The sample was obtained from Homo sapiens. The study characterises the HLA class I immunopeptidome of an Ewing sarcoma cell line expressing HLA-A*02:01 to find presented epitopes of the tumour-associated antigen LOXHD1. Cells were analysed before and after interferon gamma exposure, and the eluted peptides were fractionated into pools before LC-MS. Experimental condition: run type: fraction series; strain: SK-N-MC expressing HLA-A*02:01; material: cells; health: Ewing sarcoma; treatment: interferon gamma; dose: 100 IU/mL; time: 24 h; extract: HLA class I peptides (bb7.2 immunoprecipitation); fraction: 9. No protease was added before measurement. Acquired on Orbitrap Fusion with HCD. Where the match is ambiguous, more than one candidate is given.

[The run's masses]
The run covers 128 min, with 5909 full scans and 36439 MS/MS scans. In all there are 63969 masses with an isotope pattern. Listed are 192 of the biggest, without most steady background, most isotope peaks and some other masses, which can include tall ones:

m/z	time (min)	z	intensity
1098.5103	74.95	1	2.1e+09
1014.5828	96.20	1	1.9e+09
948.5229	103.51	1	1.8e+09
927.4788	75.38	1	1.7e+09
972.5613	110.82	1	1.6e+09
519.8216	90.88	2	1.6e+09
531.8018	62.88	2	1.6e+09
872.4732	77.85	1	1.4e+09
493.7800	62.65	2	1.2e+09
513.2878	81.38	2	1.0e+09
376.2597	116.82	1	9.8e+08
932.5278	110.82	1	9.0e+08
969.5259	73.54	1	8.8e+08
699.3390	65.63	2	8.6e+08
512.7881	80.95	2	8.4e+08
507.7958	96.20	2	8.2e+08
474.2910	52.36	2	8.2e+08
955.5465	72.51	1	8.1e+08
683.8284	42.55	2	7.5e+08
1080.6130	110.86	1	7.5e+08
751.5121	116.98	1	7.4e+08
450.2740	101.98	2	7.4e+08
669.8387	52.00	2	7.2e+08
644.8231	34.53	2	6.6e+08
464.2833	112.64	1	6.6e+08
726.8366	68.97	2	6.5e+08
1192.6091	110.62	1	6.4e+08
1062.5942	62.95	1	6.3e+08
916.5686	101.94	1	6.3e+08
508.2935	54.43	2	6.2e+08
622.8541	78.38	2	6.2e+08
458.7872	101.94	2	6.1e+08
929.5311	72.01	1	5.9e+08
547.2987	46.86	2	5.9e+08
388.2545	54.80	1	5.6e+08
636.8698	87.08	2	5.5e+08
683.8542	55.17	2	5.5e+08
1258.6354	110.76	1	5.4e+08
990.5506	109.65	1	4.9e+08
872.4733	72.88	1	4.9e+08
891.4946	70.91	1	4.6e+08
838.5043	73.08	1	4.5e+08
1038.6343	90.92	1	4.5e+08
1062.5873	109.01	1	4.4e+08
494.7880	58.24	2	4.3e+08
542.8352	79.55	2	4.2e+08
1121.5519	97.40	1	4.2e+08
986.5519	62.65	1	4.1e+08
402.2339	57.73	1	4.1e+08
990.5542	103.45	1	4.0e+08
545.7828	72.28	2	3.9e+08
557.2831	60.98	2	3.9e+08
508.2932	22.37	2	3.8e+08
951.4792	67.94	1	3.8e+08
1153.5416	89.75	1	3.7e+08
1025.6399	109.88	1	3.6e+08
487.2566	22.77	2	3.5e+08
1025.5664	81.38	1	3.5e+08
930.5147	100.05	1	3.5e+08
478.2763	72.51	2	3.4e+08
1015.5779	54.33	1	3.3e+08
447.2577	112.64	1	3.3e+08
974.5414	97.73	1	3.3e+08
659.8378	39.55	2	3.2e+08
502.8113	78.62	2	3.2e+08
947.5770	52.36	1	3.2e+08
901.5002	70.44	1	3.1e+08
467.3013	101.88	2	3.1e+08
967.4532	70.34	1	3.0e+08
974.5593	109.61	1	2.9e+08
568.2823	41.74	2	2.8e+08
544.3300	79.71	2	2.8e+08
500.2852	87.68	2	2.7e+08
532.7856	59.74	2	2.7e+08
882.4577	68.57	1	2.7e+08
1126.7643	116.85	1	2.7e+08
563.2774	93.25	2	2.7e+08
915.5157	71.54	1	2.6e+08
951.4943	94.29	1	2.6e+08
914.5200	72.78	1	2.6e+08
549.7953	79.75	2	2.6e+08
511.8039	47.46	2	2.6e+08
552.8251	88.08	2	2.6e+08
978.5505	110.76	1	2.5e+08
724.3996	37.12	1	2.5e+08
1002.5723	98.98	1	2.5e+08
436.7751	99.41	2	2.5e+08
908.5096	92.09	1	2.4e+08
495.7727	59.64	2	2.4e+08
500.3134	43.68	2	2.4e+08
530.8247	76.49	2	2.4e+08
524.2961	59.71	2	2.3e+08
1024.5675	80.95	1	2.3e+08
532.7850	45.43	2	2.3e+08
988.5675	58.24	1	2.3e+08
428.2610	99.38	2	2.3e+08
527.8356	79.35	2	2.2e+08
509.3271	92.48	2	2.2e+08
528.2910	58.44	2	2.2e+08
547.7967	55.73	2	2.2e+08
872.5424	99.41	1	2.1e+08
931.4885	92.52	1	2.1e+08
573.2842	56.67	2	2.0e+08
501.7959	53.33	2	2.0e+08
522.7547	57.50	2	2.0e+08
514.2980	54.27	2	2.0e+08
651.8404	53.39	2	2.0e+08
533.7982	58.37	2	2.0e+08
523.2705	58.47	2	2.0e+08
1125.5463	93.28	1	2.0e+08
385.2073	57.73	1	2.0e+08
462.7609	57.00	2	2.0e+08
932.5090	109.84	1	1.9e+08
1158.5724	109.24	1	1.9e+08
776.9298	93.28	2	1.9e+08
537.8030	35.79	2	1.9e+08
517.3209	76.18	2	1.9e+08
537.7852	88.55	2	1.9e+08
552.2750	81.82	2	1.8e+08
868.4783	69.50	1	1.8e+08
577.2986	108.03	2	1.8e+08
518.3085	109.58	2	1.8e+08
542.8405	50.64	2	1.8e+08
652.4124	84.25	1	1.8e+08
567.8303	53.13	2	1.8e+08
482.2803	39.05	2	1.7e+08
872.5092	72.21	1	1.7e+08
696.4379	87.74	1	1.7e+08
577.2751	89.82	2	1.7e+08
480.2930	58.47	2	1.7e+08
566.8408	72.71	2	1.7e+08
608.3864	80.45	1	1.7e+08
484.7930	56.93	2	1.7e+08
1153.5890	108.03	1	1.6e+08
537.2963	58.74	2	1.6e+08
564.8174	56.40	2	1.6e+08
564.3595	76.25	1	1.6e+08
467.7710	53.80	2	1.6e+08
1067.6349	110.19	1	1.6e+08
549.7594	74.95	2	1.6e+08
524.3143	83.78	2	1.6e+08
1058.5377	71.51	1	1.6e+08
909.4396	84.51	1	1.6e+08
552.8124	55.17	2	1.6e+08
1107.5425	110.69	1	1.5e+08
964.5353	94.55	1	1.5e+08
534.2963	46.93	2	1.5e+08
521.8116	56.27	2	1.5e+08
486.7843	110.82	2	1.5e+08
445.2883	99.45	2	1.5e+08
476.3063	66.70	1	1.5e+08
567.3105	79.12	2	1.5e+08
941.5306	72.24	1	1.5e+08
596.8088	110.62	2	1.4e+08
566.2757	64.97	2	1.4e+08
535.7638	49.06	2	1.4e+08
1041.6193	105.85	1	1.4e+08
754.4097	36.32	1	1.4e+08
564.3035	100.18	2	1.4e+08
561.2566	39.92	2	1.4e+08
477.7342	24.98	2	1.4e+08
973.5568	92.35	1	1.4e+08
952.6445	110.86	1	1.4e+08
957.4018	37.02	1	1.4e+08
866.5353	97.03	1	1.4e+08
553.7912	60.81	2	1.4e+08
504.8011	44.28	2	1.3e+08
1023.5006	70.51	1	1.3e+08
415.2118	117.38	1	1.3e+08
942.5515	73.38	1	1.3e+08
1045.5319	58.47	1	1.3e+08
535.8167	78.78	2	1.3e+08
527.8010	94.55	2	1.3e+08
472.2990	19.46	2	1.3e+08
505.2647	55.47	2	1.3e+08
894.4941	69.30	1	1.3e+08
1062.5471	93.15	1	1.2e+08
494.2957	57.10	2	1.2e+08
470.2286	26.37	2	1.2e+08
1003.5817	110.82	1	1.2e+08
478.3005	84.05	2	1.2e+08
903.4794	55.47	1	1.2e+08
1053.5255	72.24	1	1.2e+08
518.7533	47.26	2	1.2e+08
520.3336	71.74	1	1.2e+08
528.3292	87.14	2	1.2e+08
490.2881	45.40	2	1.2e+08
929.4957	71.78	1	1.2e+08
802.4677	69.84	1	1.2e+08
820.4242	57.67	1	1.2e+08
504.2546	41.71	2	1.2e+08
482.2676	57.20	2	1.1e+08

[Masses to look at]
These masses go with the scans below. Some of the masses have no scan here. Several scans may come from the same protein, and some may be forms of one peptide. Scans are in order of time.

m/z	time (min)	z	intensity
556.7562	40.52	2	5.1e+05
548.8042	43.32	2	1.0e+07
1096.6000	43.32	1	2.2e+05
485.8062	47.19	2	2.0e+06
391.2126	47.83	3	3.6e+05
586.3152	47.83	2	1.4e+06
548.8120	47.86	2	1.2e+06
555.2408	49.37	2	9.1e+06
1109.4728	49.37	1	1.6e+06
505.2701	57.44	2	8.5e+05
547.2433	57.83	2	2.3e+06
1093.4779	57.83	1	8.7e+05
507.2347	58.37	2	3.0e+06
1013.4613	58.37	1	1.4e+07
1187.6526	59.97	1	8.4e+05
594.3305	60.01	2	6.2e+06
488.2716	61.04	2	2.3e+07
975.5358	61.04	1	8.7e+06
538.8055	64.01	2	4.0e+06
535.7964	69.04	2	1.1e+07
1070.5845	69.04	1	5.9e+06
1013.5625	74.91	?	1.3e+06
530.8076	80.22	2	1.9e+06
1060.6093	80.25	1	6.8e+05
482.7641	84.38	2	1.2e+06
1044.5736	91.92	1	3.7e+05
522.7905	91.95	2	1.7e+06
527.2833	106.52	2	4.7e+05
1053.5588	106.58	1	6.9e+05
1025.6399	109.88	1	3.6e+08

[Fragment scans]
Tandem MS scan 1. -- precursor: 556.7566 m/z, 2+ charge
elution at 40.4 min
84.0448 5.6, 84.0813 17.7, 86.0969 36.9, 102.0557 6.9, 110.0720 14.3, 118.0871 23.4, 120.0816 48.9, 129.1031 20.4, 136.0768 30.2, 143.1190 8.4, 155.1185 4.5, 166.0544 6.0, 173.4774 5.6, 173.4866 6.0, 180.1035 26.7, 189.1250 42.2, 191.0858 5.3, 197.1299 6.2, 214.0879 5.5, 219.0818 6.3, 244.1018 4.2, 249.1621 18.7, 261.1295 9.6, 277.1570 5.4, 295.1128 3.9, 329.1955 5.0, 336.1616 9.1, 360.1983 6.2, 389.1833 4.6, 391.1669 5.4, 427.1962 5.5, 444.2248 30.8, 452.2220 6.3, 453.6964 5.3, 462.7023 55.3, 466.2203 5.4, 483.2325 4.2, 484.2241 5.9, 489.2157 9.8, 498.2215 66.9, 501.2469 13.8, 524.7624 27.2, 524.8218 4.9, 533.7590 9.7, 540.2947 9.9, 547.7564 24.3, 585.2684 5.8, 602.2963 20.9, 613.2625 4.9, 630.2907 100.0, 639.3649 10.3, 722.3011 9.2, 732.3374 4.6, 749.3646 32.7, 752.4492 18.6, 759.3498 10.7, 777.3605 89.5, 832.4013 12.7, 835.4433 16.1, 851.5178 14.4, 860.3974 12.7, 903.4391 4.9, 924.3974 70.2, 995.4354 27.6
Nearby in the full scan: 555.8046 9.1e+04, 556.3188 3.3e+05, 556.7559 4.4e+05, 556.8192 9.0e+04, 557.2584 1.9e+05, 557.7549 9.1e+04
Labelled peaks:
m/z 118.0871: y1 +V
m/z 189.1250: y2 +A
m/z 336.1616: y3 +M(ox)
m/z 483.2325: y4 +F
m/z 329.1955: b3 +RTA
m/z 444.2248: b4 +D
m/z 501.2469: b5 +G
m/z 630.2907: b6 +E
m/z 777.3605: b7 +F
m/z 389.1833: b7++
m/z 924.3974: b8 +M(ox)
m/z 462.7023: b8++
m/z 995.4354: b9 +A
m/z 498.2215: b9++
m/z 427.1962: b4-NH3
m/z 484.2241: b5-NH3
m/z 613.2625: b6-NH3
m/z 759.3498: b7-H2O
m/z 860.3974: b8-CH4SO
m/z 453.6964: b8-H2O++
m/z 489.2157: b9-H2O++
m/z 602.2963: a6
m/z 749.3646: a7
m/z 524.7624: precursor-CH4SO++
m/z 547.7564: precursor-H2O++
m/z 191.0858: internal M(ox)A-CO
m/z 219.0818: internal M(ox)A
m/z 295.1128: internal FM(ox)
m/z 84.0448: imm. E-H2O
m/z 102.0557: imm. E
m/z 120.0816: imm. F
Proposed sequence: RTADGEFM(ox)AV (prob. 0.99)
Source protein: Alpha-methylacyl-CoA racemase (AMACR, Q9UHK6)

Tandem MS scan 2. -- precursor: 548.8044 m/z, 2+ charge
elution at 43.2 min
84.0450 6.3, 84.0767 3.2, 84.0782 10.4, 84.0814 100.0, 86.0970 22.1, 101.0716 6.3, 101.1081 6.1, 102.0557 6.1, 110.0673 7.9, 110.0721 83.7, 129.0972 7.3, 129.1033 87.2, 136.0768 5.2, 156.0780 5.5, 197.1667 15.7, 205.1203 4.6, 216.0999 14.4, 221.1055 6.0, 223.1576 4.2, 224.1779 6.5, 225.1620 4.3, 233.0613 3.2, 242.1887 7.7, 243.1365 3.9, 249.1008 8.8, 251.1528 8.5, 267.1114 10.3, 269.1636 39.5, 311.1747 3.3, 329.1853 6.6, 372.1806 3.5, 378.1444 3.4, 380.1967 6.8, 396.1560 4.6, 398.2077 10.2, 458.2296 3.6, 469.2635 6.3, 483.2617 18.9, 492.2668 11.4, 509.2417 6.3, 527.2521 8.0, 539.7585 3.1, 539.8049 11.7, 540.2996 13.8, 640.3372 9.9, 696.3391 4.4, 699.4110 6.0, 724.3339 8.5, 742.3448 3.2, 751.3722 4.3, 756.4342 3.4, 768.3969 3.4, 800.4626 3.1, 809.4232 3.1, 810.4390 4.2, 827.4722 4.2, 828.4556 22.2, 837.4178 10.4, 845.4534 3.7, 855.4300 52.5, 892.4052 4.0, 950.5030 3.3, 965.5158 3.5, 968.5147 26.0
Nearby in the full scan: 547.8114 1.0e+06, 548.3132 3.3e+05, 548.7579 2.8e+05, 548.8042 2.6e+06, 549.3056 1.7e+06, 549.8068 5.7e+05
Labelled peaks:
m/z 269.1636: y2 +HL
m/z 398.2077: y3 +E
m/z 527.2521: y4 +E
m/z 640.3372: y5 +L
m/z 768.3969: y6 +Q
m/z 855.4300: y7 +S
m/z 968.5147: y8 +L
m/z 242.1887: b2 +KL
m/z 699.4110: b6
m/z 828.4556: b7 +E
m/z 965.5158: b8 +H
m/z 483.2617: b8++
m/z 251.1528: y2-H2O
m/z 380.1967: y3-H2O
m/z 509.2417: y4-H2O
m/z 751.3722: y6-NH3
m/z 837.4178: y7-H2O
m/z 950.5030: y8-H2O
m/z 224.1779: b2-H2O
m/z 225.1620: b2-NH3
m/z 810.4390: b7-H2O
m/z 101.1081: a1
m/z 800.4626: a7
m/z 539.8049: precursor-H2O++
m/z 540.2996: precursor-NH3++
m/z 216.0999: internal SQ
m/z 243.1365: internal LE
m/z 249.1008: internal EH-H2O
m/z 267.1114: internal EH
m/z 311.1747: internal LSQ-H2O
m/z 329.1853: internal LSQ
m/z 372.1806: internal LEE
m/z 378.1444: internal EEH-H2O
m/z 396.1560: internal EEH
m/z 458.2296: internal SQLE
m/z 84.0450: imm. E-H2O
m/z 84.0814: imm. K-NH3
m/z 86.0970: imm. L/I
m/z 101.0716: imm. Q
m/z 102.0557: imm. E
m/z 110.0721: imm. H
Proposed sequence: KLSQLEEHL (prob. 0.99)
Source protein: Nuclear mitotic apparatus protein 1 (NUMA1, Q14980)

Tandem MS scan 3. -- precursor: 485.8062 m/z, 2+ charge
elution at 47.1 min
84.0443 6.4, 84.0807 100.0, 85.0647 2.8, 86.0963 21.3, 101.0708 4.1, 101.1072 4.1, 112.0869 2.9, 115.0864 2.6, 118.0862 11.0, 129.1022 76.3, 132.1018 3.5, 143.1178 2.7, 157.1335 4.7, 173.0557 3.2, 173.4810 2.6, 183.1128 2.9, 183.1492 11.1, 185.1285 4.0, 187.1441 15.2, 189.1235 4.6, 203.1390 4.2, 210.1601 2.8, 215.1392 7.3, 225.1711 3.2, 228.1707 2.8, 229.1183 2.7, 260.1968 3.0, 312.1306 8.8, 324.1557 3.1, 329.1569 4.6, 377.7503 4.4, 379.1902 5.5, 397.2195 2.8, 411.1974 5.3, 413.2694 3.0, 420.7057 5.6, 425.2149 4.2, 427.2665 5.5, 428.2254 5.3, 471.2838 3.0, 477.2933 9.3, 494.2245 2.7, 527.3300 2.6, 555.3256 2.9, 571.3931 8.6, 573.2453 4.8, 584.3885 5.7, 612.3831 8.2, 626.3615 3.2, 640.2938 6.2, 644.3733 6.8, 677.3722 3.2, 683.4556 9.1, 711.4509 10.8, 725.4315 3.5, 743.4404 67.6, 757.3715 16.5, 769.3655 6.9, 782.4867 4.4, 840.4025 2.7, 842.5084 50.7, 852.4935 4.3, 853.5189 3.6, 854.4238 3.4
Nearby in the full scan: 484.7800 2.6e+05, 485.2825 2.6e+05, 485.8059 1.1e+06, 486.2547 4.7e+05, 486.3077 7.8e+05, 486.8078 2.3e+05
Labelled peaks:
m/z 118.0862: y1 +V
m/z 189.1235: y2 +A
m/z 571.3931: y5 +RIL
m/z 743.4404: y7 +GD
m/z 842.5084: y8 +V
m/z 228.1707: b2 +KV
m/z 782.4867: b7
m/z 853.5189: b8 +A
m/z 427.2665: b8++
m/z 725.4315: y7-H2O
m/z 210.1601: b2-H2O
m/z 101.1072: a1
m/z 477.2933: precursor-NH3++
m/z 329.1569: internal GDR
m/z 428.2254: internal VGDR
m/z 84.0807: imm. K-NH3
m/z 86.0963: imm. L/I
m/z 112.0869: imm. R-NH3
Proposed sequence: KVGDRILAV (prob. 0.99)
Source protein: Membrane-associated guanylate kinase, WW and PDZ domain-containing protein 2 (MAGI2, Q86UL8) (or a close relative)

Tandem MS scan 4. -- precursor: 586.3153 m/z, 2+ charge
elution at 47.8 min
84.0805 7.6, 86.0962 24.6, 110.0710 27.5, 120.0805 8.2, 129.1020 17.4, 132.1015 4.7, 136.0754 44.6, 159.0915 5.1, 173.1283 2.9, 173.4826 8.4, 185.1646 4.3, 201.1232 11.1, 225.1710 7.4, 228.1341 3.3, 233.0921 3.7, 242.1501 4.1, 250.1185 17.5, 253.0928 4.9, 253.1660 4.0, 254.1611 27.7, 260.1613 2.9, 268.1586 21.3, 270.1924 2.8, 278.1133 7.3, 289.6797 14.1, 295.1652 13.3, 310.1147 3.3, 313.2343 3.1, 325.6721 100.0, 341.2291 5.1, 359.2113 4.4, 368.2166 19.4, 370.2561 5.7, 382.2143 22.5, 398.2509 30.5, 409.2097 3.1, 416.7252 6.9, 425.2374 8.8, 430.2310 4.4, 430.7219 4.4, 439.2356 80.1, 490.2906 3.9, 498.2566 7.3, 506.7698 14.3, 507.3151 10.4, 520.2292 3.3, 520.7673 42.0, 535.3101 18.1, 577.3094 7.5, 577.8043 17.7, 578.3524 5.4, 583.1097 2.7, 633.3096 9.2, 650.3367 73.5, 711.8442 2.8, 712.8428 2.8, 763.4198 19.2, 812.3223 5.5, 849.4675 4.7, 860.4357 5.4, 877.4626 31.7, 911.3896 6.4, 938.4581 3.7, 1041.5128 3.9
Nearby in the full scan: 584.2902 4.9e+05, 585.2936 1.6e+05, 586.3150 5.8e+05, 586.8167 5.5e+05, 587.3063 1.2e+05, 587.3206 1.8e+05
Labelled peaks:
m/z 132.1015: y1 +L
m/z 295.1652: y2 +Y
m/z 409.2097: y3 +N
m/z 270.1924: b2 +RL
m/z 341.2291: b3 +A
m/z 398.2509: b4 +G
m/z 535.3101: b5 +H
m/z 268.1586: b5++
m/z 650.3367: b6 +D
m/z 325.6721: b6++
m/z 763.4198: b7 +I
m/z 382.2143: b7++
m/z 877.4626: b8 +N
m/z 439.2356: b8++
m/z 520.7673: b9++ +Y
m/z 253.1660: b2-NH3
m/z 633.3096: b6-NH3
m/z 860.4357: b8-NH3
m/z 430.2310: b8-H2O++
m/z 430.7219: b8-NH3++
m/z 313.2343: a3
m/z 370.2561: a4
m/z 507.3151: a5
m/z 849.4675: a8
m/z 577.3094: precursor-H2O++
m/z 577.8043: precursor-NH3++
m/z 228.1341: internal IN
m/z 242.1501: internal LAG
m/z 250.1185: internal NY-CO
m/z 253.0928: internal HD
m/z 278.1133: internal NY
m/z 310.1147: internal GHD
m/z 86.0962: imm. L/I
m/z 110.0710: imm. H
m/z 136.0754: imm. Y
Proposed sequence: RLAGHDINYL (prob. 0.99)
Source protein: Alpha-methylacyl-CoA racemase (AMACR, Q9UHK6)

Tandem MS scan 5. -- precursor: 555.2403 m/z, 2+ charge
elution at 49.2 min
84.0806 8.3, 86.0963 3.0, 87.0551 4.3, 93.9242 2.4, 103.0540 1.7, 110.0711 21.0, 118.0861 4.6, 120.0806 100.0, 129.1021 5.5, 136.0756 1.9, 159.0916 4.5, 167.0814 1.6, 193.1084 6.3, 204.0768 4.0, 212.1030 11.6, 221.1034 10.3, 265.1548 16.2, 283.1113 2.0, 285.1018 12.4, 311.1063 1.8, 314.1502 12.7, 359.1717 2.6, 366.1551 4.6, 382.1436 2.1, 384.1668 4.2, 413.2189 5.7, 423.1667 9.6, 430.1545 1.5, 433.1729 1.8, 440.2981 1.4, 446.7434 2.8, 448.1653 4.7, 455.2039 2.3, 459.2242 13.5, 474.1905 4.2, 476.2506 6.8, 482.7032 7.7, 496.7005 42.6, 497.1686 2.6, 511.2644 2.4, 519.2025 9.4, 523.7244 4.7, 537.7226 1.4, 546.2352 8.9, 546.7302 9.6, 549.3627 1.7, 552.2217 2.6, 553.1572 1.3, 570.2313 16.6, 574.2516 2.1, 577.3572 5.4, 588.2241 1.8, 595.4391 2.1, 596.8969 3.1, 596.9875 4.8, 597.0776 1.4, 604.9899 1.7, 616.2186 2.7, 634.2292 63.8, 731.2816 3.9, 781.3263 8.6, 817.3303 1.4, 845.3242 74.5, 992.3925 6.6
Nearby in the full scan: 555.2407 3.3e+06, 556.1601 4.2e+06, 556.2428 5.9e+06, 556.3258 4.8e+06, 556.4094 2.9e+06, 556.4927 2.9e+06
Labelled peaks:
m/z 118.0861: y1 +V
m/z 265.1548: y2 +F
m/z 476.2506: y4 +PN
m/z 285.1018: b2 +HM(ox)
m/z 448.1653: b3 +Y
m/z 519.2025: b4 +A
m/z 634.2292: b5 +D
m/z 731.2816: b6 +P
m/z 845.3242: b7 +N
m/z 423.1667: b7++
m/z 992.3925: b8 +F
m/z 496.7005: b8++
m/z 459.2242: y4-NH3
m/z 574.2516: y5-NH3
m/z 221.1034: b2-CH4SO
m/z 384.1668: b3-CH4SO
m/z 430.1545: b3-H2O
m/z 455.2039: b4-CH4SO
m/z 570.2313: b5-CH4SO
m/z 616.2186: b5-H2O
m/z 781.3263: b7-CH4SO
m/z 817.3303: a7
m/z 546.2352: precursor-H2O++
m/z 546.7302: precursor-NH3++
m/z 212.1030: internal PN
m/z 283.1113: internal M(ox)Y-CO
m/z 311.1063: internal M(ox)Y
m/z 359.1717: internal PNF
m/z 382.1436: internal M(ox)YA
m/z 497.1686: internal M(ox)YAD
m/z 87.0551: imm. N
m/z 110.0711: imm. H
m/z 120.0806: imm. F
m/z 136.0756: imm. Y
Proposed sequence: HM(ox)YADPNFV (prob. 0.99)
Source protein: Son of sevenless homolog 1 (SOS1, Q07889) (or a close relative)

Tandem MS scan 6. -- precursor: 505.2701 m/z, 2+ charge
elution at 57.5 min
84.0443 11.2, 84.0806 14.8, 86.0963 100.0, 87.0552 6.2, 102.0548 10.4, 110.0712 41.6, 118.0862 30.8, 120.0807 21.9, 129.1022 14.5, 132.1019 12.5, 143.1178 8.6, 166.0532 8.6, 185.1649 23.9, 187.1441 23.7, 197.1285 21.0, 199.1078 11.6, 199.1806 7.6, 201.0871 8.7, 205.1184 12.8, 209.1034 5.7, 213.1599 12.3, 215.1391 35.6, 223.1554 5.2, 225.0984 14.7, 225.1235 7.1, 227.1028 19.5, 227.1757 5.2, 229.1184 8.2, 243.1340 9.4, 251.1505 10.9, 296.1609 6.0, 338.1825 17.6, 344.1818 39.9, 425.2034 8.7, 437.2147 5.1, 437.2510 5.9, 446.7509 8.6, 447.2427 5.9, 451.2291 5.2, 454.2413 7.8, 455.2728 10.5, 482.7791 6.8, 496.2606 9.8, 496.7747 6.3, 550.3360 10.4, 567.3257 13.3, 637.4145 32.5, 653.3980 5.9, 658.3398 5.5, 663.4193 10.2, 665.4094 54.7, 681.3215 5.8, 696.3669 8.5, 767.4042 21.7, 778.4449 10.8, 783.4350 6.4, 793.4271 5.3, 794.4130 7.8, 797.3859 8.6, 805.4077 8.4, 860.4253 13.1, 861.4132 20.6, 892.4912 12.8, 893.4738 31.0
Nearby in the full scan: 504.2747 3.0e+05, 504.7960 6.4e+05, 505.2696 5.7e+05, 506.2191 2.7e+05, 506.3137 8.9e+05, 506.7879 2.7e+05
Labelled peaks:
m/z 132.1019: y1 +L
m/z 454.2413: y4 +HAN
m/z 567.3257: y5 +L
m/z 696.3669: y6 +E
m/z 767.4042: y7 +A
m/z 243.1340: b2 +EL
m/z 229.1184: y2-NH3
m/z 437.2147: y4-NH3
m/z 225.1235: b2-H2O
m/z 296.1609: b3-H2O
m/z 425.2034: b4-H2O
m/z 860.4253: b8-H2O
m/z 861.4132: b8-NH3
m/z 102.0548: a1
m/z 215.1391: a2
m/z 496.2606: precursor-H2O++
m/z 451.2291: internal AELH
m/z 84.0443: imm. E-H2O
m/z 86.0963: imm. L/I
m/z 87.0552: imm. N
m/z 110.0712: imm. H
Proposed sequence: ELAELHANL (prob. 0.98)
Source protein: Nuclear mitotic apparatus protein 1 (NUMA1, Q14980)

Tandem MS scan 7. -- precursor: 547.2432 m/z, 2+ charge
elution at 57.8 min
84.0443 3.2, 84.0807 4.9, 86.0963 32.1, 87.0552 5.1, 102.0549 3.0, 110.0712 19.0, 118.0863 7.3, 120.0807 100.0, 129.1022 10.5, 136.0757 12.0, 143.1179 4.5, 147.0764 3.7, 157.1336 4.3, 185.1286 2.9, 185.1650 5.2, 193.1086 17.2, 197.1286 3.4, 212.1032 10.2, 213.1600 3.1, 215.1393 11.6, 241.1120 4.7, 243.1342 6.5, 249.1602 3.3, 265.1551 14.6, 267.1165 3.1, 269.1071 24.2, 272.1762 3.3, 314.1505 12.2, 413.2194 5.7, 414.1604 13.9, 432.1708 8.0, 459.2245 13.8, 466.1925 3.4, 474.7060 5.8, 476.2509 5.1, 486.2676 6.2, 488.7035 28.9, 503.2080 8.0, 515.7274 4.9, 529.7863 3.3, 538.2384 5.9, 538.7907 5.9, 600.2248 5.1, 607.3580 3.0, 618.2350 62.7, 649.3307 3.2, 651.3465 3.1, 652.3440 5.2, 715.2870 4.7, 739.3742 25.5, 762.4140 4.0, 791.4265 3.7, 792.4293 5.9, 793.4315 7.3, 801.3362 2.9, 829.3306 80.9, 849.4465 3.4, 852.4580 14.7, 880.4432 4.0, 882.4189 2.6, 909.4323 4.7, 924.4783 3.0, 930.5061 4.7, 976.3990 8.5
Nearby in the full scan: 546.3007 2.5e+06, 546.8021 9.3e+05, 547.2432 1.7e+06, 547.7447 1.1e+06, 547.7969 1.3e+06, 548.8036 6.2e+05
Relative to scan 5, the neutral mass is about 15.99 Da lighter. Recurring here: that scan's y1, y2 and y4. Shifted by that mass: scan 5's b2 to 269.1071, b3 to 432.1708, b4 to 503.2080, b5 to 618.2350, b6 to 715.2870.
Labelled peaks:
m/z 118.0863: y1 +V
m/z 265.1551: y2 +F
m/z 476.2509: y4 +PN
m/z 269.1071: b2 +HM
m/z 432.1708: b3 +Y
m/z 503.2080: b4 +A
m/z 618.2350: b5 +D
m/z 715.2870: b6 +P
m/z 829.3306: b7 +N
m/z 976.3990: b8 +F
m/z 488.7035: b8++
m/z 459.2245: y4-NH3
m/z 414.1604: b3-H2O
m/z 600.2248: b5-H2O
m/z 241.1120: a2
m/z 801.3362: a7
m/z 538.2384: precursor-H2O++
m/z 212.1032: internal PN
m/z 87.0552: imm. N
m/z 110.0712: imm. H
m/z 120.0807: imm. F
m/z 136.0757: imm. Y
Proposed sequence: HMYADPNFV (prob. 0.99)
Source protein: Son of sevenless homolog 1 (SOS1, Q07889) (or a close relative)
Probably co-isolated: RLTDYISKV (2+, m/z 547.82): b4 486.2676, b5 649.3307, b6 762.4140, b7 849.4465

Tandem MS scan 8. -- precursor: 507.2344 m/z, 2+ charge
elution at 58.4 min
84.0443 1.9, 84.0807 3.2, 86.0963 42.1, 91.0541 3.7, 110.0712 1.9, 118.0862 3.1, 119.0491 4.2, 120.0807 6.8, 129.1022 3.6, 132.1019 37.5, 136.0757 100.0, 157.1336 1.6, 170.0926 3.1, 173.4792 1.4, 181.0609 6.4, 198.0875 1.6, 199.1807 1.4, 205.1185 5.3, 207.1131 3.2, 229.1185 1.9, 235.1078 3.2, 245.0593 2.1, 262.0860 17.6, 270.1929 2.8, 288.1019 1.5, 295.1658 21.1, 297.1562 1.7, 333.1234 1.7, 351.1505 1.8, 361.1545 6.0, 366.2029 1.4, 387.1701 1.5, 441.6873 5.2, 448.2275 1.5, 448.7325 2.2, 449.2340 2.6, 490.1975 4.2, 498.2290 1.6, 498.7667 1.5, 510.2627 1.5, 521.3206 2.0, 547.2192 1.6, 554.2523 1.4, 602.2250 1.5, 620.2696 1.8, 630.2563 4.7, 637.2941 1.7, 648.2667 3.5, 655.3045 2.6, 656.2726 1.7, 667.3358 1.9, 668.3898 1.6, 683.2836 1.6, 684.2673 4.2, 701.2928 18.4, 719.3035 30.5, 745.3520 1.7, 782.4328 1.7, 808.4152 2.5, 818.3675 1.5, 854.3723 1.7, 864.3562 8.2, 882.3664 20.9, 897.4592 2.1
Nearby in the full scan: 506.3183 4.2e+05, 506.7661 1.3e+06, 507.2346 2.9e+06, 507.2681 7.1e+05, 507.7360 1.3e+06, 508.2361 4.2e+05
Labelled peaks:
m/z 132.1019: y1 +L
m/z 295.1658: y2 +Y
m/z 366.2029: y3 +A
m/z 262.0860: b2 +NM(ox)
m/z 361.1545: b3 +V
m/z 490.1975: b4 +E
m/z 547.2192: b5 +G
m/z 648.2667: b6 +T
m/z 719.3035: b7 +A
m/z 882.3664: b8 +Y
m/z 198.0875: b2-CH4SO
m/z 245.0593: b2-NH3
m/z 297.1562: b3-CH4SO
m/z 630.2563: b6-H2O
m/z 655.3045: b7-CH4SO
m/z 701.2928: b7-H2O
m/z 818.3675: b8-CH4SO
m/z 864.3562: b8-H2O
m/z 620.2696: a6
m/z 854.3723: a8
m/z 498.2290: precursor-H2O++
m/z 207.1131: internal AY-CO
m/z 229.1185: internal VE
m/z 235.1078: internal AY
m/z 84.0443: imm. E-H2O
m/z 86.0963: imm. L/I
m/z 136.0757: imm. Y
Proposed sequence: NM(ox)VEGTAYL (prob. 0.99)
Source protein: Alpha-methylacyl-CoA racemase (AMACR, Q9UHK6)

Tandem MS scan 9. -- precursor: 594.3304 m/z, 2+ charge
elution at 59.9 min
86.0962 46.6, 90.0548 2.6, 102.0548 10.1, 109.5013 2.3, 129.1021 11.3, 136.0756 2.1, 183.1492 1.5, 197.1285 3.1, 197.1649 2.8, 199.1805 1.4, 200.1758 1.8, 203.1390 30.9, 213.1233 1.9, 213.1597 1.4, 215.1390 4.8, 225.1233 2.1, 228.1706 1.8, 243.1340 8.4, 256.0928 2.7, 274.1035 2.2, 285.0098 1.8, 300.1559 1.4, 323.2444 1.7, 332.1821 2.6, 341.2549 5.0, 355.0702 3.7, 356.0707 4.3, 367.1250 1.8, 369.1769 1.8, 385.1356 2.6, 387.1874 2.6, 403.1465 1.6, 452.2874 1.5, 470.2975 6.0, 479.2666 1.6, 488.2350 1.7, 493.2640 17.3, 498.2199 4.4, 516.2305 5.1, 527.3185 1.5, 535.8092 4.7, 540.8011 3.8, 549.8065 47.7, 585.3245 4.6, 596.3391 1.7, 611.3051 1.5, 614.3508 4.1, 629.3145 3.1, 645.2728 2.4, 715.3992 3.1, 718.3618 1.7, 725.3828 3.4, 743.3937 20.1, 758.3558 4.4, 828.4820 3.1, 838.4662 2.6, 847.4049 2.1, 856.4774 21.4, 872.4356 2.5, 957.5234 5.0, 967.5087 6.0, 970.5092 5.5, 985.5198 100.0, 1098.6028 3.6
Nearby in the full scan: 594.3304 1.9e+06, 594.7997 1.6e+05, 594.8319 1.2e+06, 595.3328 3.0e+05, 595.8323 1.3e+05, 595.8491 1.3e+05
Labelled peaks:
m/z 90.0548: y1 +A
m/z 203.1390: y2 +L
m/z 332.1821: y3 +E
m/z 718.3618: y7
m/z 847.4049: y8 +E
m/z 228.1706: b2 +KV
m/z 341.2549: b3 +L
m/z 470.2975: b4 +E
m/z 527.3185: b5 +G
m/z 614.3508: b6 +S
m/z 743.3937: b7 +E
m/z 856.4774: b8 +L
m/z 985.5198: b9 +E
m/z 493.2640: b9++
m/z 1098.6028: b10 +L
m/z 549.8065: b10++
m/z 323.2444: b3-H2O
m/z 452.2874: b4-H2O
m/z 596.3391: b6-H2O
m/z 725.3828: b7-H2O
m/z 838.4662: b8-H2O
m/z 967.5087: b9-H2O
m/z 540.8011: b10-H2O++
m/z 200.1758: a2
m/z 715.3992: a7
m/z 828.4820: a8
m/z 957.5234: a9
m/z 585.3245: precursor-H2O++
m/z 213.1597: internal VL
m/z 215.1390: internal LE-CO
m/z 225.1233: internal LE-H2O
m/z 243.1340: internal LE
m/z 256.0928: internal EGS-H2O
m/z 274.1035: internal EGS
m/z 300.1559: internal LEG
m/z 387.1874: internal LEGS
m/z 403.1465: internal EGSE
m/z 86.0962: imm. L/I
m/z 102.0548: imm. E
Proposed sequence: KVLEGSELELA (prob. 0.99)
Source protein: Nuclear mitotic apparatus protein 1 (NUMA1, Q14980)

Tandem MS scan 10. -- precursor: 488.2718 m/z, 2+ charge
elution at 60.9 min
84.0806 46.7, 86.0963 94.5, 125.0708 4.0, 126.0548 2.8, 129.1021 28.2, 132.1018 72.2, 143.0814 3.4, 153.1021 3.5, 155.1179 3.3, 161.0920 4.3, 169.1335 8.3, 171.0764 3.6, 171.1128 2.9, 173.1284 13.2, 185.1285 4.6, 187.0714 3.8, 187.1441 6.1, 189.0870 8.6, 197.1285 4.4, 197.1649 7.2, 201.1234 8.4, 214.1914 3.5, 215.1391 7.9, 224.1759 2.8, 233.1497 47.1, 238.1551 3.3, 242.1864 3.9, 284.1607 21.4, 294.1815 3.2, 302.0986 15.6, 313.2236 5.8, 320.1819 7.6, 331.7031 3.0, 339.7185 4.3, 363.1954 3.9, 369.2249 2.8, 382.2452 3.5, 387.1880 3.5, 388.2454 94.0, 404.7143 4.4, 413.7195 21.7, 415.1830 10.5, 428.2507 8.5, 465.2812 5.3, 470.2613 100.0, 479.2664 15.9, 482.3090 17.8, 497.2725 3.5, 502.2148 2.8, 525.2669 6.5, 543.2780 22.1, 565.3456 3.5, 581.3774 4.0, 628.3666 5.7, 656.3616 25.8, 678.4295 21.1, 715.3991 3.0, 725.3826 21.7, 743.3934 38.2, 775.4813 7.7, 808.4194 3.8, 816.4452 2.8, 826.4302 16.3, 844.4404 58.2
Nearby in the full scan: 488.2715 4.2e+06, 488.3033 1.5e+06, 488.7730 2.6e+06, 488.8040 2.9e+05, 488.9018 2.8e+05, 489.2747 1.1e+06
Labelled peaks:
m/z 132.1018: y1 +L
m/z 233.1497: y2 +T
m/z 320.1819: y3 +S
m/z 242.1864: b2 +KL
m/z 313.2236: b3 +A
m/z 428.2507: b4 +D
m/z 543.2780: b5 +D
m/z 656.3616: b6 +L
m/z 743.3934: b7 +S
m/z 844.4404: b8 +T
m/z 215.1391: y2-H2O
m/z 224.1759: b2-H2O
m/z 525.2669: b5-H2O
m/z 725.3826: b7-H2O
m/z 363.1954: b7-H2O++
m/z 826.4302: b8-H2O
m/z 413.7195: b8-H2O++
m/z 214.1914: a2
m/z 628.3666: a6
m/z 715.3991: a7
m/z 816.4452: a8
m/z 479.2664: precursor-H2O++
m/z 161.0920: internal ST-CO
m/z 171.0764: internal ST-H2O
m/z 185.1285: internal LA
m/z 187.0714: internal AD
m/z 189.0870: internal ST
m/z 302.0986: internal ADD
m/z 415.1830: internal LADD
m/z 84.0806: imm. K-NH3
m/z 86.0963: imm. L/I
Proposed sequence: KLADDLSTL (prob. 0.99)
Source protein: Nuclear mitotic apparatus protein 1 (NUMA1, Q14980)
Probably co-isolated: SLPPVPPRL (2+, m/z 488.30): b2 201.1234, y4 482.3090, y5 581.3774, y6 678.4295, y7 775.4813

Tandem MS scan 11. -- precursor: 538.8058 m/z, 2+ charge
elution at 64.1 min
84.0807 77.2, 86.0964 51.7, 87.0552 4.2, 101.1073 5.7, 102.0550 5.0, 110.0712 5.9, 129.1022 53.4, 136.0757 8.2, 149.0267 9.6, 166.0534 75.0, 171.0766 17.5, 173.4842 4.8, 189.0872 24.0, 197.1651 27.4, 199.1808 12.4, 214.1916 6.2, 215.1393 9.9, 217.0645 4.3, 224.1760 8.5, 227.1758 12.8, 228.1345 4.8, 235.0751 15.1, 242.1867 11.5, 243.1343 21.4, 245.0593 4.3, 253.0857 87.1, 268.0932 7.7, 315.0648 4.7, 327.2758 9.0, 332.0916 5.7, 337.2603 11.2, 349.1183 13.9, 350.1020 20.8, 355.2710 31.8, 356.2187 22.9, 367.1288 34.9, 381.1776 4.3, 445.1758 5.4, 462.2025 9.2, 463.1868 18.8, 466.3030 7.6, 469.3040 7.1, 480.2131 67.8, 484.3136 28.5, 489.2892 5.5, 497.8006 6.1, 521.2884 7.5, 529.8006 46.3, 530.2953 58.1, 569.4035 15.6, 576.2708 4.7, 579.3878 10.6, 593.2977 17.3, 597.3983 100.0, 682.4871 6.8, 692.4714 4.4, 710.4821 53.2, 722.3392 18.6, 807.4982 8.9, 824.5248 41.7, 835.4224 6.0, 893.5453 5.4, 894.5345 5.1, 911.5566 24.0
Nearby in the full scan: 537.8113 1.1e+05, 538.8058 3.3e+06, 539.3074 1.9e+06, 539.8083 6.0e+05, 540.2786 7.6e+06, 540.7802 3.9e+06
Labelled peaks:
m/z 166.0534: y1 +M(ox)
m/z 253.0857: y2 +S
m/z 367.1288: y3 +N
m/z 480.2131: y4 +L
m/z 593.2977: y5 +I
m/z 722.3392: y6 +E
m/z 835.4224: y7 +I
m/z 242.1867: b2 +KL
m/z 355.2710: b3 +I
m/z 484.3136: b4 +E
m/z 597.3983: b5 +I
m/z 710.4821: b6 +L
m/z 824.5248: b7 +N
m/z 911.5566: b8 +S
m/z 189.0872: y2-CH4SO
m/z 235.0751: y2-H2O
m/z 349.1183: y3-H2O
m/z 350.1020: y3-NH3
m/z 462.2025: y4-H2O
m/z 463.1868: y4-NH3
m/z 576.2708: y5-NH3
m/z 224.1760: b2-H2O
m/z 337.2603: b3-H2O
m/z 466.3030: b4-H2O
m/z 579.3878: b5-H2O
m/z 692.4714: b6-H2O
m/z 807.4982: b7-NH3
m/z 893.5453: b8-H2O
m/z 894.5345: b8-NH3
m/z 101.1073: a1
m/z 214.1916: a2
m/z 327.2758: a3
m/z 569.4035: a5
m/z 682.4871: a6
m/z 529.8006: precursor-H2O++
m/z 530.2953: precursor-NH3++
m/z 199.1808: internal LI-CO
m/z 215.1393: internal IE-CO
m/z 227.1758: internal LI
m/z 228.1345: internal LN
m/z 243.1343: internal IE
m/z 356.2187: internal LIE
m/z 469.3040: internal LIEI
m/z 84.0807: imm. K-NH3
m/z 86.0964: imm. L/I
m/z 87.0552: imm. N
m/z 102.0550: imm. E
Proposed sequence: KLIEILNSM(ox) (prob. 0.99)
Source protein: CBP80/20-dependent translation initiation factor (CTIF, O43310)

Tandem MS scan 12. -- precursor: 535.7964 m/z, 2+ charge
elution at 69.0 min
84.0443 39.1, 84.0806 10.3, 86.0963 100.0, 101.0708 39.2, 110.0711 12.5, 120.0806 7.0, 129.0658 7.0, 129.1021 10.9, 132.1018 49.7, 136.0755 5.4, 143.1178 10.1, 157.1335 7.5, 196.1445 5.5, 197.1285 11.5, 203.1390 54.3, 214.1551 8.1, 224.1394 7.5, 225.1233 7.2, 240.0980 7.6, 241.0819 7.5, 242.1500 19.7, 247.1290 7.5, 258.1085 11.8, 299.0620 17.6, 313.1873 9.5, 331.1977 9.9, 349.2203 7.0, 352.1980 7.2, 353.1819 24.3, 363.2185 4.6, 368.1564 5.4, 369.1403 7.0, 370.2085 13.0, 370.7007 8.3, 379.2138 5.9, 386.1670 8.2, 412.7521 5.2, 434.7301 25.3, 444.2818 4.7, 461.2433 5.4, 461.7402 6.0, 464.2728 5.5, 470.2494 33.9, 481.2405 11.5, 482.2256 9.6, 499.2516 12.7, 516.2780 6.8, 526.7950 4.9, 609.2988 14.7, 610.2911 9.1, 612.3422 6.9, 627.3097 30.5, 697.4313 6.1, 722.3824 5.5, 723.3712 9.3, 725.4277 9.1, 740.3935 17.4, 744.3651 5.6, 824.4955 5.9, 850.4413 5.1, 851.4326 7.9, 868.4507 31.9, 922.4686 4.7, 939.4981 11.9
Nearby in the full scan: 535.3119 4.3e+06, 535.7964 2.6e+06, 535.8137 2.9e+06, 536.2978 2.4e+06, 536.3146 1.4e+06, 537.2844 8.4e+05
Labelled peaks:
m/z 132.1018: y1 +L
m/z 203.1390: y2 +A
m/z 331.1977: y3 +Q
m/z 444.2818: y4 +L
m/z 242.1500: b2 +QL
m/z 370.2085: b3 +Q
m/z 499.2516: b4 +E
m/z 627.3097: b5 +Q
m/z 740.3935: b6 +L
m/z 868.4507: b7 +Q
m/z 939.4981: b8 +A
m/z 313.1873: y3-H2O
m/z 224.1394: b2-H2O
m/z 225.1233: b2-NH3
m/z 352.1980: b3-H2O
m/z 353.1819: b3-NH3
m/z 481.2405: b4-H2O
m/z 482.2256: b4-NH3
m/z 609.2988: b5-H2O
m/z 722.3824: b6-H2O
m/z 723.3712: b6-NH3
m/z 850.4413: b7-H2O
m/z 851.4326: b7-NH3
m/z 922.4686: b8-NH3
m/z 101.0708: a1
m/z 214.1551: a2
m/z 526.7950: precursor-H2O++
m/z 240.0980: internal QE-H2O
m/z 258.1085: internal QE
m/z 368.1564: internal QEQ-H2O
m/z 386.1670: internal QEQ
m/z 84.0443: imm. E-H2O
m/z 86.0963: imm. L/I
Proposed sequence: QLQEQLQAL (prob. 0.99)
Source protein: Nuclear mitotic apparatus protein 1 (NUMA1, Q14980)

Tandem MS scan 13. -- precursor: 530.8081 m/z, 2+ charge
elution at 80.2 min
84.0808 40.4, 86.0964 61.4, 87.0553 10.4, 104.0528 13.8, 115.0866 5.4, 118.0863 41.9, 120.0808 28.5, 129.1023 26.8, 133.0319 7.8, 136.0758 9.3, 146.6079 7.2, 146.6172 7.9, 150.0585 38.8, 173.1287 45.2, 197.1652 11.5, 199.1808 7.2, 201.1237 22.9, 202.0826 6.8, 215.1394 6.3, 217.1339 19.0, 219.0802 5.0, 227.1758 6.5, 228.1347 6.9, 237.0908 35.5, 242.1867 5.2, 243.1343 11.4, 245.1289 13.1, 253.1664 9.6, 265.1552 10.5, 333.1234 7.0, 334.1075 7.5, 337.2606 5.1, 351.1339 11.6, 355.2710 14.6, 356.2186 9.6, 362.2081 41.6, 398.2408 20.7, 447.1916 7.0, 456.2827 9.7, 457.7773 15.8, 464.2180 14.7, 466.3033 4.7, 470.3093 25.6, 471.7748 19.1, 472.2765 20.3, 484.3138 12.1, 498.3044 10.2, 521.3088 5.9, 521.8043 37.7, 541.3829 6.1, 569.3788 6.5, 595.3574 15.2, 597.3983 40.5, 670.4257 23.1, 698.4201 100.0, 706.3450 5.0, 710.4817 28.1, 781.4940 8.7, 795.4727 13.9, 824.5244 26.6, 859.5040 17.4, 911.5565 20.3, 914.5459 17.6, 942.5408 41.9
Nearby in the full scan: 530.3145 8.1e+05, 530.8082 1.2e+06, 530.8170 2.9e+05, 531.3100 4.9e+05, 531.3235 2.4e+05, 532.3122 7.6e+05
Against scan 11, this peptide measures about 16.00 Da lighter. Shared peaks include scan 11's b2, b3, b4, b5, b6, b7 and b8. Shifted by that mass: scan 11's y1 to 150.0585, y2 to 237.0908, y3 to 351.1339, y4 to 464.2180, y6 to 706.3450.
Labelled peaks:
m/z 150.0585: y1 +M
m/z 237.0908: y2 +S
m/z 351.1339: y3 +N
m/z 464.2180: y4 +L
m/z 706.3450: y6 +EI
m/z 242.1867: b2 +KL
m/z 355.2710: b3 +I
m/z 484.3138: b4 +E
m/z 597.3983: b5 +I
m/z 710.4817: b6 +L
m/z 824.5244: b7 +N
m/z 911.5565: b8 +S
m/z 456.2827: b8++
m/z 219.0802: y2-H2O
m/z 333.1234: y3-H2O
m/z 334.1075: y3-NH3
m/z 447.1916: y4-NH3
m/z 337.2606: b3-H2O
m/z 466.3033: b4-H2O
m/z 521.8043: precursor-H2O++
m/z 356.2186: internal LIE
m/z 84.0808: imm. K-NH3
m/z 86.0964: imm. L/I
m/z 87.0553: imm. N
m/z 104.0528: imm. M
Proposed sequence: KLIEILNSM (prob. 0.99)
Source protein: CBP80/20-dependent translation initiation factor (CTIF, O43310)
Probably co-isolated: SLLRVEPFV (2+, m/z 530.31): y1 118.0863, b2 201.1237, y2 265.1552, y3 362.2081, b4 470.3093, b5 569.3788, b6 698.4201, b7 795.4727, y7 859.5040, b8 942.5408

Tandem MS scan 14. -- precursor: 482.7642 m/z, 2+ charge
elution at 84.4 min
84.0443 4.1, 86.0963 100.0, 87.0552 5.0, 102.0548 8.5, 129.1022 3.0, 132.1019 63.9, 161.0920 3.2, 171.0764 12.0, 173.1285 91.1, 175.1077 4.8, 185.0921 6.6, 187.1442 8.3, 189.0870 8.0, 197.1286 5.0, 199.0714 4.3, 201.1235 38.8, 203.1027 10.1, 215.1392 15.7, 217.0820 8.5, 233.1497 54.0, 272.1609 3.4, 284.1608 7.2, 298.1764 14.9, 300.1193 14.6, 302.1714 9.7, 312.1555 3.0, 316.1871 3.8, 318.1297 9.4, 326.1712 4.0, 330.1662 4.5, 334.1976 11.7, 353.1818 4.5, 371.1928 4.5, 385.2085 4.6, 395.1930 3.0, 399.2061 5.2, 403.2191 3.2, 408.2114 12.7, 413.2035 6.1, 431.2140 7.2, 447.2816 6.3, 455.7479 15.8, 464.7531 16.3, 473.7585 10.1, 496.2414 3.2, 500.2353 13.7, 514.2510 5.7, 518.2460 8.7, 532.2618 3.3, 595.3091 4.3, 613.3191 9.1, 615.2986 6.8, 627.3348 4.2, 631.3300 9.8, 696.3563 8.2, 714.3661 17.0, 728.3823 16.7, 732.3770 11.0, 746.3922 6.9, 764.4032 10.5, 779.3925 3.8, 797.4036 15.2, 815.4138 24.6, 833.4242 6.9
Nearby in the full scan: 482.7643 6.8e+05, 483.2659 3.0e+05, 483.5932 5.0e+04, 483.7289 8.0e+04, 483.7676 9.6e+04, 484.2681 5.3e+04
Labelled peaks:
m/z 132.1019: y1 +L
m/z 233.1497: y2 +T
m/z 334.1976: y3 +T
m/z 447.2816: y4 +L
m/z 764.4032: y7 +TSE
m/z 201.1235: b2 +SL
m/z 302.1714: b3 +T
m/z 518.2460: b5 +SE
m/z 631.3300: b6 +L
m/z 732.3770: b7 +T
m/z 833.4242: b8 +T
m/z 215.1392: y2-H2O
m/z 316.1871: y3-H2O
m/z 746.3922: y7-H2O
m/z 284.1608: b3-H2O
m/z 371.1928: b4-H2O
m/z 500.2353: b5-H2O
m/z 613.3191: b6-H2O
m/z 714.3661: b7-H2O
m/z 815.4138: b8-H2O
m/z 173.1285: a2
m/z 473.7585: precursor-H2O++
m/z 161.0920: internal TS-CO
m/z 171.0764: internal TS-H2O
m/z 175.1077: internal TT-CO
m/z 185.0921: internal TT-H2O
m/z 189.0870: internal TS
m/z 199.0714: internal SE-H2O
m/z 203.1027: internal TT
m/z 217.0820: internal SE
m/z 300.1193: internal TSE-H2O
m/z 312.1555: internal SEL-H2O
m/z 318.1297: internal TSE
m/z 330.1662: internal SEL
m/z 431.2140: internal LTSE
m/z 84.0443: imm. E-H2O
m/z 86.0963: imm. L/I
m/z 102.0548: imm. E
Proposed sequence: SLTSELTTL (prob. 0.99)
Source protein: Nuclear mitotic apparatus protein 1 (NUMA1, Q14980)

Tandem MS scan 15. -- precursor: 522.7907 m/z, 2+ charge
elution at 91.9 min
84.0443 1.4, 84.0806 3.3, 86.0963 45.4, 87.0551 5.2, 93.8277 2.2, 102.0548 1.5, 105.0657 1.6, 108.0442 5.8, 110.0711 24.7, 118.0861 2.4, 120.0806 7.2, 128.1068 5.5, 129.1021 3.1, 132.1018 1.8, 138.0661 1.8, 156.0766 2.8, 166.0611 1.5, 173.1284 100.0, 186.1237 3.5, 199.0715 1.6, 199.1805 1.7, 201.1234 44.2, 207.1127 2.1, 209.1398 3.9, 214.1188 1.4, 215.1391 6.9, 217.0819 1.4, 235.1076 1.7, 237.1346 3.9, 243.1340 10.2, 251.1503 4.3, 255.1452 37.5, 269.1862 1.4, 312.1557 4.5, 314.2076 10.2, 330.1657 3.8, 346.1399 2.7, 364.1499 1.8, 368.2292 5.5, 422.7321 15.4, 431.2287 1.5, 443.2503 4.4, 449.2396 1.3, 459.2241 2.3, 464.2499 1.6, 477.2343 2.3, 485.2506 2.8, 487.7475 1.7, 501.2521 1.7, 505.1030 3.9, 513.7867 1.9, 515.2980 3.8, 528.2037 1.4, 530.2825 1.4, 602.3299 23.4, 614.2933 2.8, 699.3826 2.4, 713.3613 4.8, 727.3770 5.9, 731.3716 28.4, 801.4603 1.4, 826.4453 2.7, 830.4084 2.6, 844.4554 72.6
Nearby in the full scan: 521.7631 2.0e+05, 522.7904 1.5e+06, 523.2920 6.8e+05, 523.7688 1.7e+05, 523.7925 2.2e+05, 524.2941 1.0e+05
Labelled peaks:
m/z 118.0861: y1 +V
m/z 255.1452: y2 +H
m/z 368.2292: y3 +I
m/z 515.2980: y4 +F
m/z 602.3299: y5 +S
m/z 731.3716: y6 +E
m/z 844.4554: y7 +L
m/z 422.7321: y7++
m/z 201.1234: b2 +SI
m/z 314.2076: b3 +L
m/z 443.2503: b4 +E
m/z 530.2825: b5 +S
m/z 464.2499: b8++ +FIH
m/z 237.1346: y2-H2O
m/z 713.3613: y6-H2O
m/z 826.4453: y7-H2O
m/z 173.1284: a2
m/z 513.7867: precursor-H2O++
m/z 199.0715: internal ES-H2O
m/z 207.1127: internal SF-CO
m/z 215.1391: internal LE-CO
m/z 217.0819: internal ES
m/z 235.1076: internal SF
m/z 243.1340: internal LE
m/z 251.1503: internal IH
m/z 312.1557: internal LES-H2O
m/z 330.1657: internal LES
m/z 346.1399: internal ESF-H2O
m/z 364.1499: internal ESF
m/z 477.2343: internal LESF
m/z 485.2506: internal SFIH
m/z 84.0443: imm. E-H2O
m/z 86.0963: imm. L/I
m/z 102.0548: imm. E
m/z 110.0711: imm. H
m/z 120.0806: imm. F
Proposed sequence: SILESFIHV (prob. 0.99)
Source protein: Protein furry homolog (FRY, Q5TBA9)

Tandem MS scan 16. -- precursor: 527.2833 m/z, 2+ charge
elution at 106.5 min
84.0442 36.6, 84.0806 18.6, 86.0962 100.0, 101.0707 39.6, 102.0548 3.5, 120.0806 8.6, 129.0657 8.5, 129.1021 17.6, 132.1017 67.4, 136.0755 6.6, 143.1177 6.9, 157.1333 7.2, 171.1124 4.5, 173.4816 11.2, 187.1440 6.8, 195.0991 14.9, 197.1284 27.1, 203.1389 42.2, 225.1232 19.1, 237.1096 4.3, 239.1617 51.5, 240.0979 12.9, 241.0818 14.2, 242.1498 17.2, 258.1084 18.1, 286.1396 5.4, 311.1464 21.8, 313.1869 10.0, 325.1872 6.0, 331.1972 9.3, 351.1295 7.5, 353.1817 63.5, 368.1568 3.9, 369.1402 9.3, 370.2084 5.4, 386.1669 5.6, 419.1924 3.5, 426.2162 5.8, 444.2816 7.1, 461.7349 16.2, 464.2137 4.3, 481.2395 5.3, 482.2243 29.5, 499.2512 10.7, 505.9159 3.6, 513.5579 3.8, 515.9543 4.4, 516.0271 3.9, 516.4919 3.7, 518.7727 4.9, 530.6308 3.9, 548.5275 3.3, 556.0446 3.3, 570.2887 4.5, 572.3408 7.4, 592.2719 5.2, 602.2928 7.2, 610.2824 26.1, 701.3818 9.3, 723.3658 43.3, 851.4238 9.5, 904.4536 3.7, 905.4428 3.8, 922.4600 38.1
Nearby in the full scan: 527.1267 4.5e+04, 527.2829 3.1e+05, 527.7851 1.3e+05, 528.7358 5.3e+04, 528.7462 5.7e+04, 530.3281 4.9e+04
Compared with scan 12, the neutral mass is about 17.03 Da lighter. Shared peaks include scan 12's y1, y2, y3 and y4. Shifted by that mass: scan 12's b2 to 225.1232, b3 to 353.1817, b4 to 482.2243, b5 to 610.2824, b6 to 723.3658.
Labelled peaks:
m/z 132.1017: y1 +L
m/z 203.1389: y2 +A
m/z 331.1972: y3 +Q
m/z 444.2816: y4 +L
m/z 572.3408: y5 +Q
m/z 701.3818: y6 +E
m/z 225.1232: b2 +(pyro)-QL
m/z 353.1817: b3 +Q
m/z 482.2243: b4 +E
m/z 610.2824: b5 +Q
m/z 723.3658: b6 +L
m/z 851.4238: b7 +Q
m/z 922.4600: b8 +A
m/z 313.1869: y3-H2O
m/z 464.2137: b4-H2O
m/z 592.2719: b5-H2O
m/z 904.4536: b8-H2O
m/z 905.4428: b8-NH3
m/z 84.0442: a1
m/z 197.1284: a2
m/z 325.1872: a3
m/z 518.7727: precursor-NH3++
m/z 240.0979: internal QE-H2O
m/z 242.1498: internal LQ
m/z 258.1084: internal QE
m/z 368.1568: internal QEQ-H2O
m/z 370.2084: internal QLQ
m/z 386.1669: internal QEQ
m/z 499.2512: internal LQEQ
m/z 86.0962: imm. L/I
m/z 101.0707: imm. Q
m/z 102.0548: imm. E
Proposed sequence: (pyro)-QLQEQLQAL (prob. 0.99)
Source protein: Nuclear mitotic apparatus protein 1 (NUMA1, Q14980)

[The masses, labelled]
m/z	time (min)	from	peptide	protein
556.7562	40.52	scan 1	RTADGEFM(ox)AV	AMACR
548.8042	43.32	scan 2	KLSQLEEHL	NUMA1
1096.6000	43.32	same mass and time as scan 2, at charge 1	KLSQLEEHL	NUMA1
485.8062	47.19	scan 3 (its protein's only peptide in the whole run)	KVGDRILAV	MAGI2 (or a close relative) (rests on one peptide)
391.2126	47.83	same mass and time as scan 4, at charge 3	RLAGHDINYL	AMACR
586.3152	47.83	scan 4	RLAGHDINYL	AMACR
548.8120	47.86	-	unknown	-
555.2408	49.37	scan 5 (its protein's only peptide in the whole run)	HM(ox)YADPNFV	SOS1 (or a close relative) (rests on one peptide)
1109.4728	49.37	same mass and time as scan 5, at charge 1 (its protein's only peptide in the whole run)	HM(ox)YADPNFV	SOS1 (or a close relative) (rests on one peptide)
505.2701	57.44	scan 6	ELAELHANL	NUMA1
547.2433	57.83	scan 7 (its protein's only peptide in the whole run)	HMYADPNFV	SOS1 (or a close relative) (rests on one peptide)
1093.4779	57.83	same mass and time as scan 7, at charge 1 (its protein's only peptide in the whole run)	HMYADPNFV	SOS1 (or a close relative) (rests on one peptide)
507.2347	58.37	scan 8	NM(ox)VEGTAYL	AMACR
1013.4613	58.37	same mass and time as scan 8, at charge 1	NM(ox)VEGTAYL	AMACR
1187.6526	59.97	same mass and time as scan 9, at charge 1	KVLEGSELELA	NUMA1
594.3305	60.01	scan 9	KVLEGSELELA	NUMA1
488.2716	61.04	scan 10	KLADDLSTL	NUMA1
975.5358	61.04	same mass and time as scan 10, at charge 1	KLADDLSTL	NUMA1
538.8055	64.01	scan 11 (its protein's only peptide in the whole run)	KLIEILNSM(ox)	CTIF (rests on one peptide)
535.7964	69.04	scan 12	QLQEQLQAL	NUMA1
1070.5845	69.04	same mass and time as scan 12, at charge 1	QLQEQLQAL	NUMA1
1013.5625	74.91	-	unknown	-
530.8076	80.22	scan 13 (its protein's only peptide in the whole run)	KLIEILNSM	CTIF (rests on one peptide)
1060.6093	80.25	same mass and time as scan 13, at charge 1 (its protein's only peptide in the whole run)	KLIEILNSM	CTIF (rests on one peptide)
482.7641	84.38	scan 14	SLTSELTTL	NUMA1
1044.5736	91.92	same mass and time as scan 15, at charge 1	SILESFIHV	FRY
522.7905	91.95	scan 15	SILESFIHV	FRY
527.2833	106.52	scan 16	(pyro)-QLQEQLQAL	NUMA1
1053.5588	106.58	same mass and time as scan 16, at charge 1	(pyro)-QLQEQLQAL	NUMA1
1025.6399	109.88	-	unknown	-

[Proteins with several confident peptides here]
- Scans 1, 4 and 8: 3 peptides of Alpha-methylacyl-CoA racemase (AMACR, Q9UHK6). These scans cover residues 118-127, 183-191 and 224-233 of its 382 residues.
- Scans 2, 6, 9, 10, 12, 14 and 16: 6 peptides of Nuclear mitotic apparatus protein 1 (NUMA1, Q14980). These scans cover residues 86-96, 386-394, 502-510, 699-707, 873-881 and 897-905 of its 2115 residues.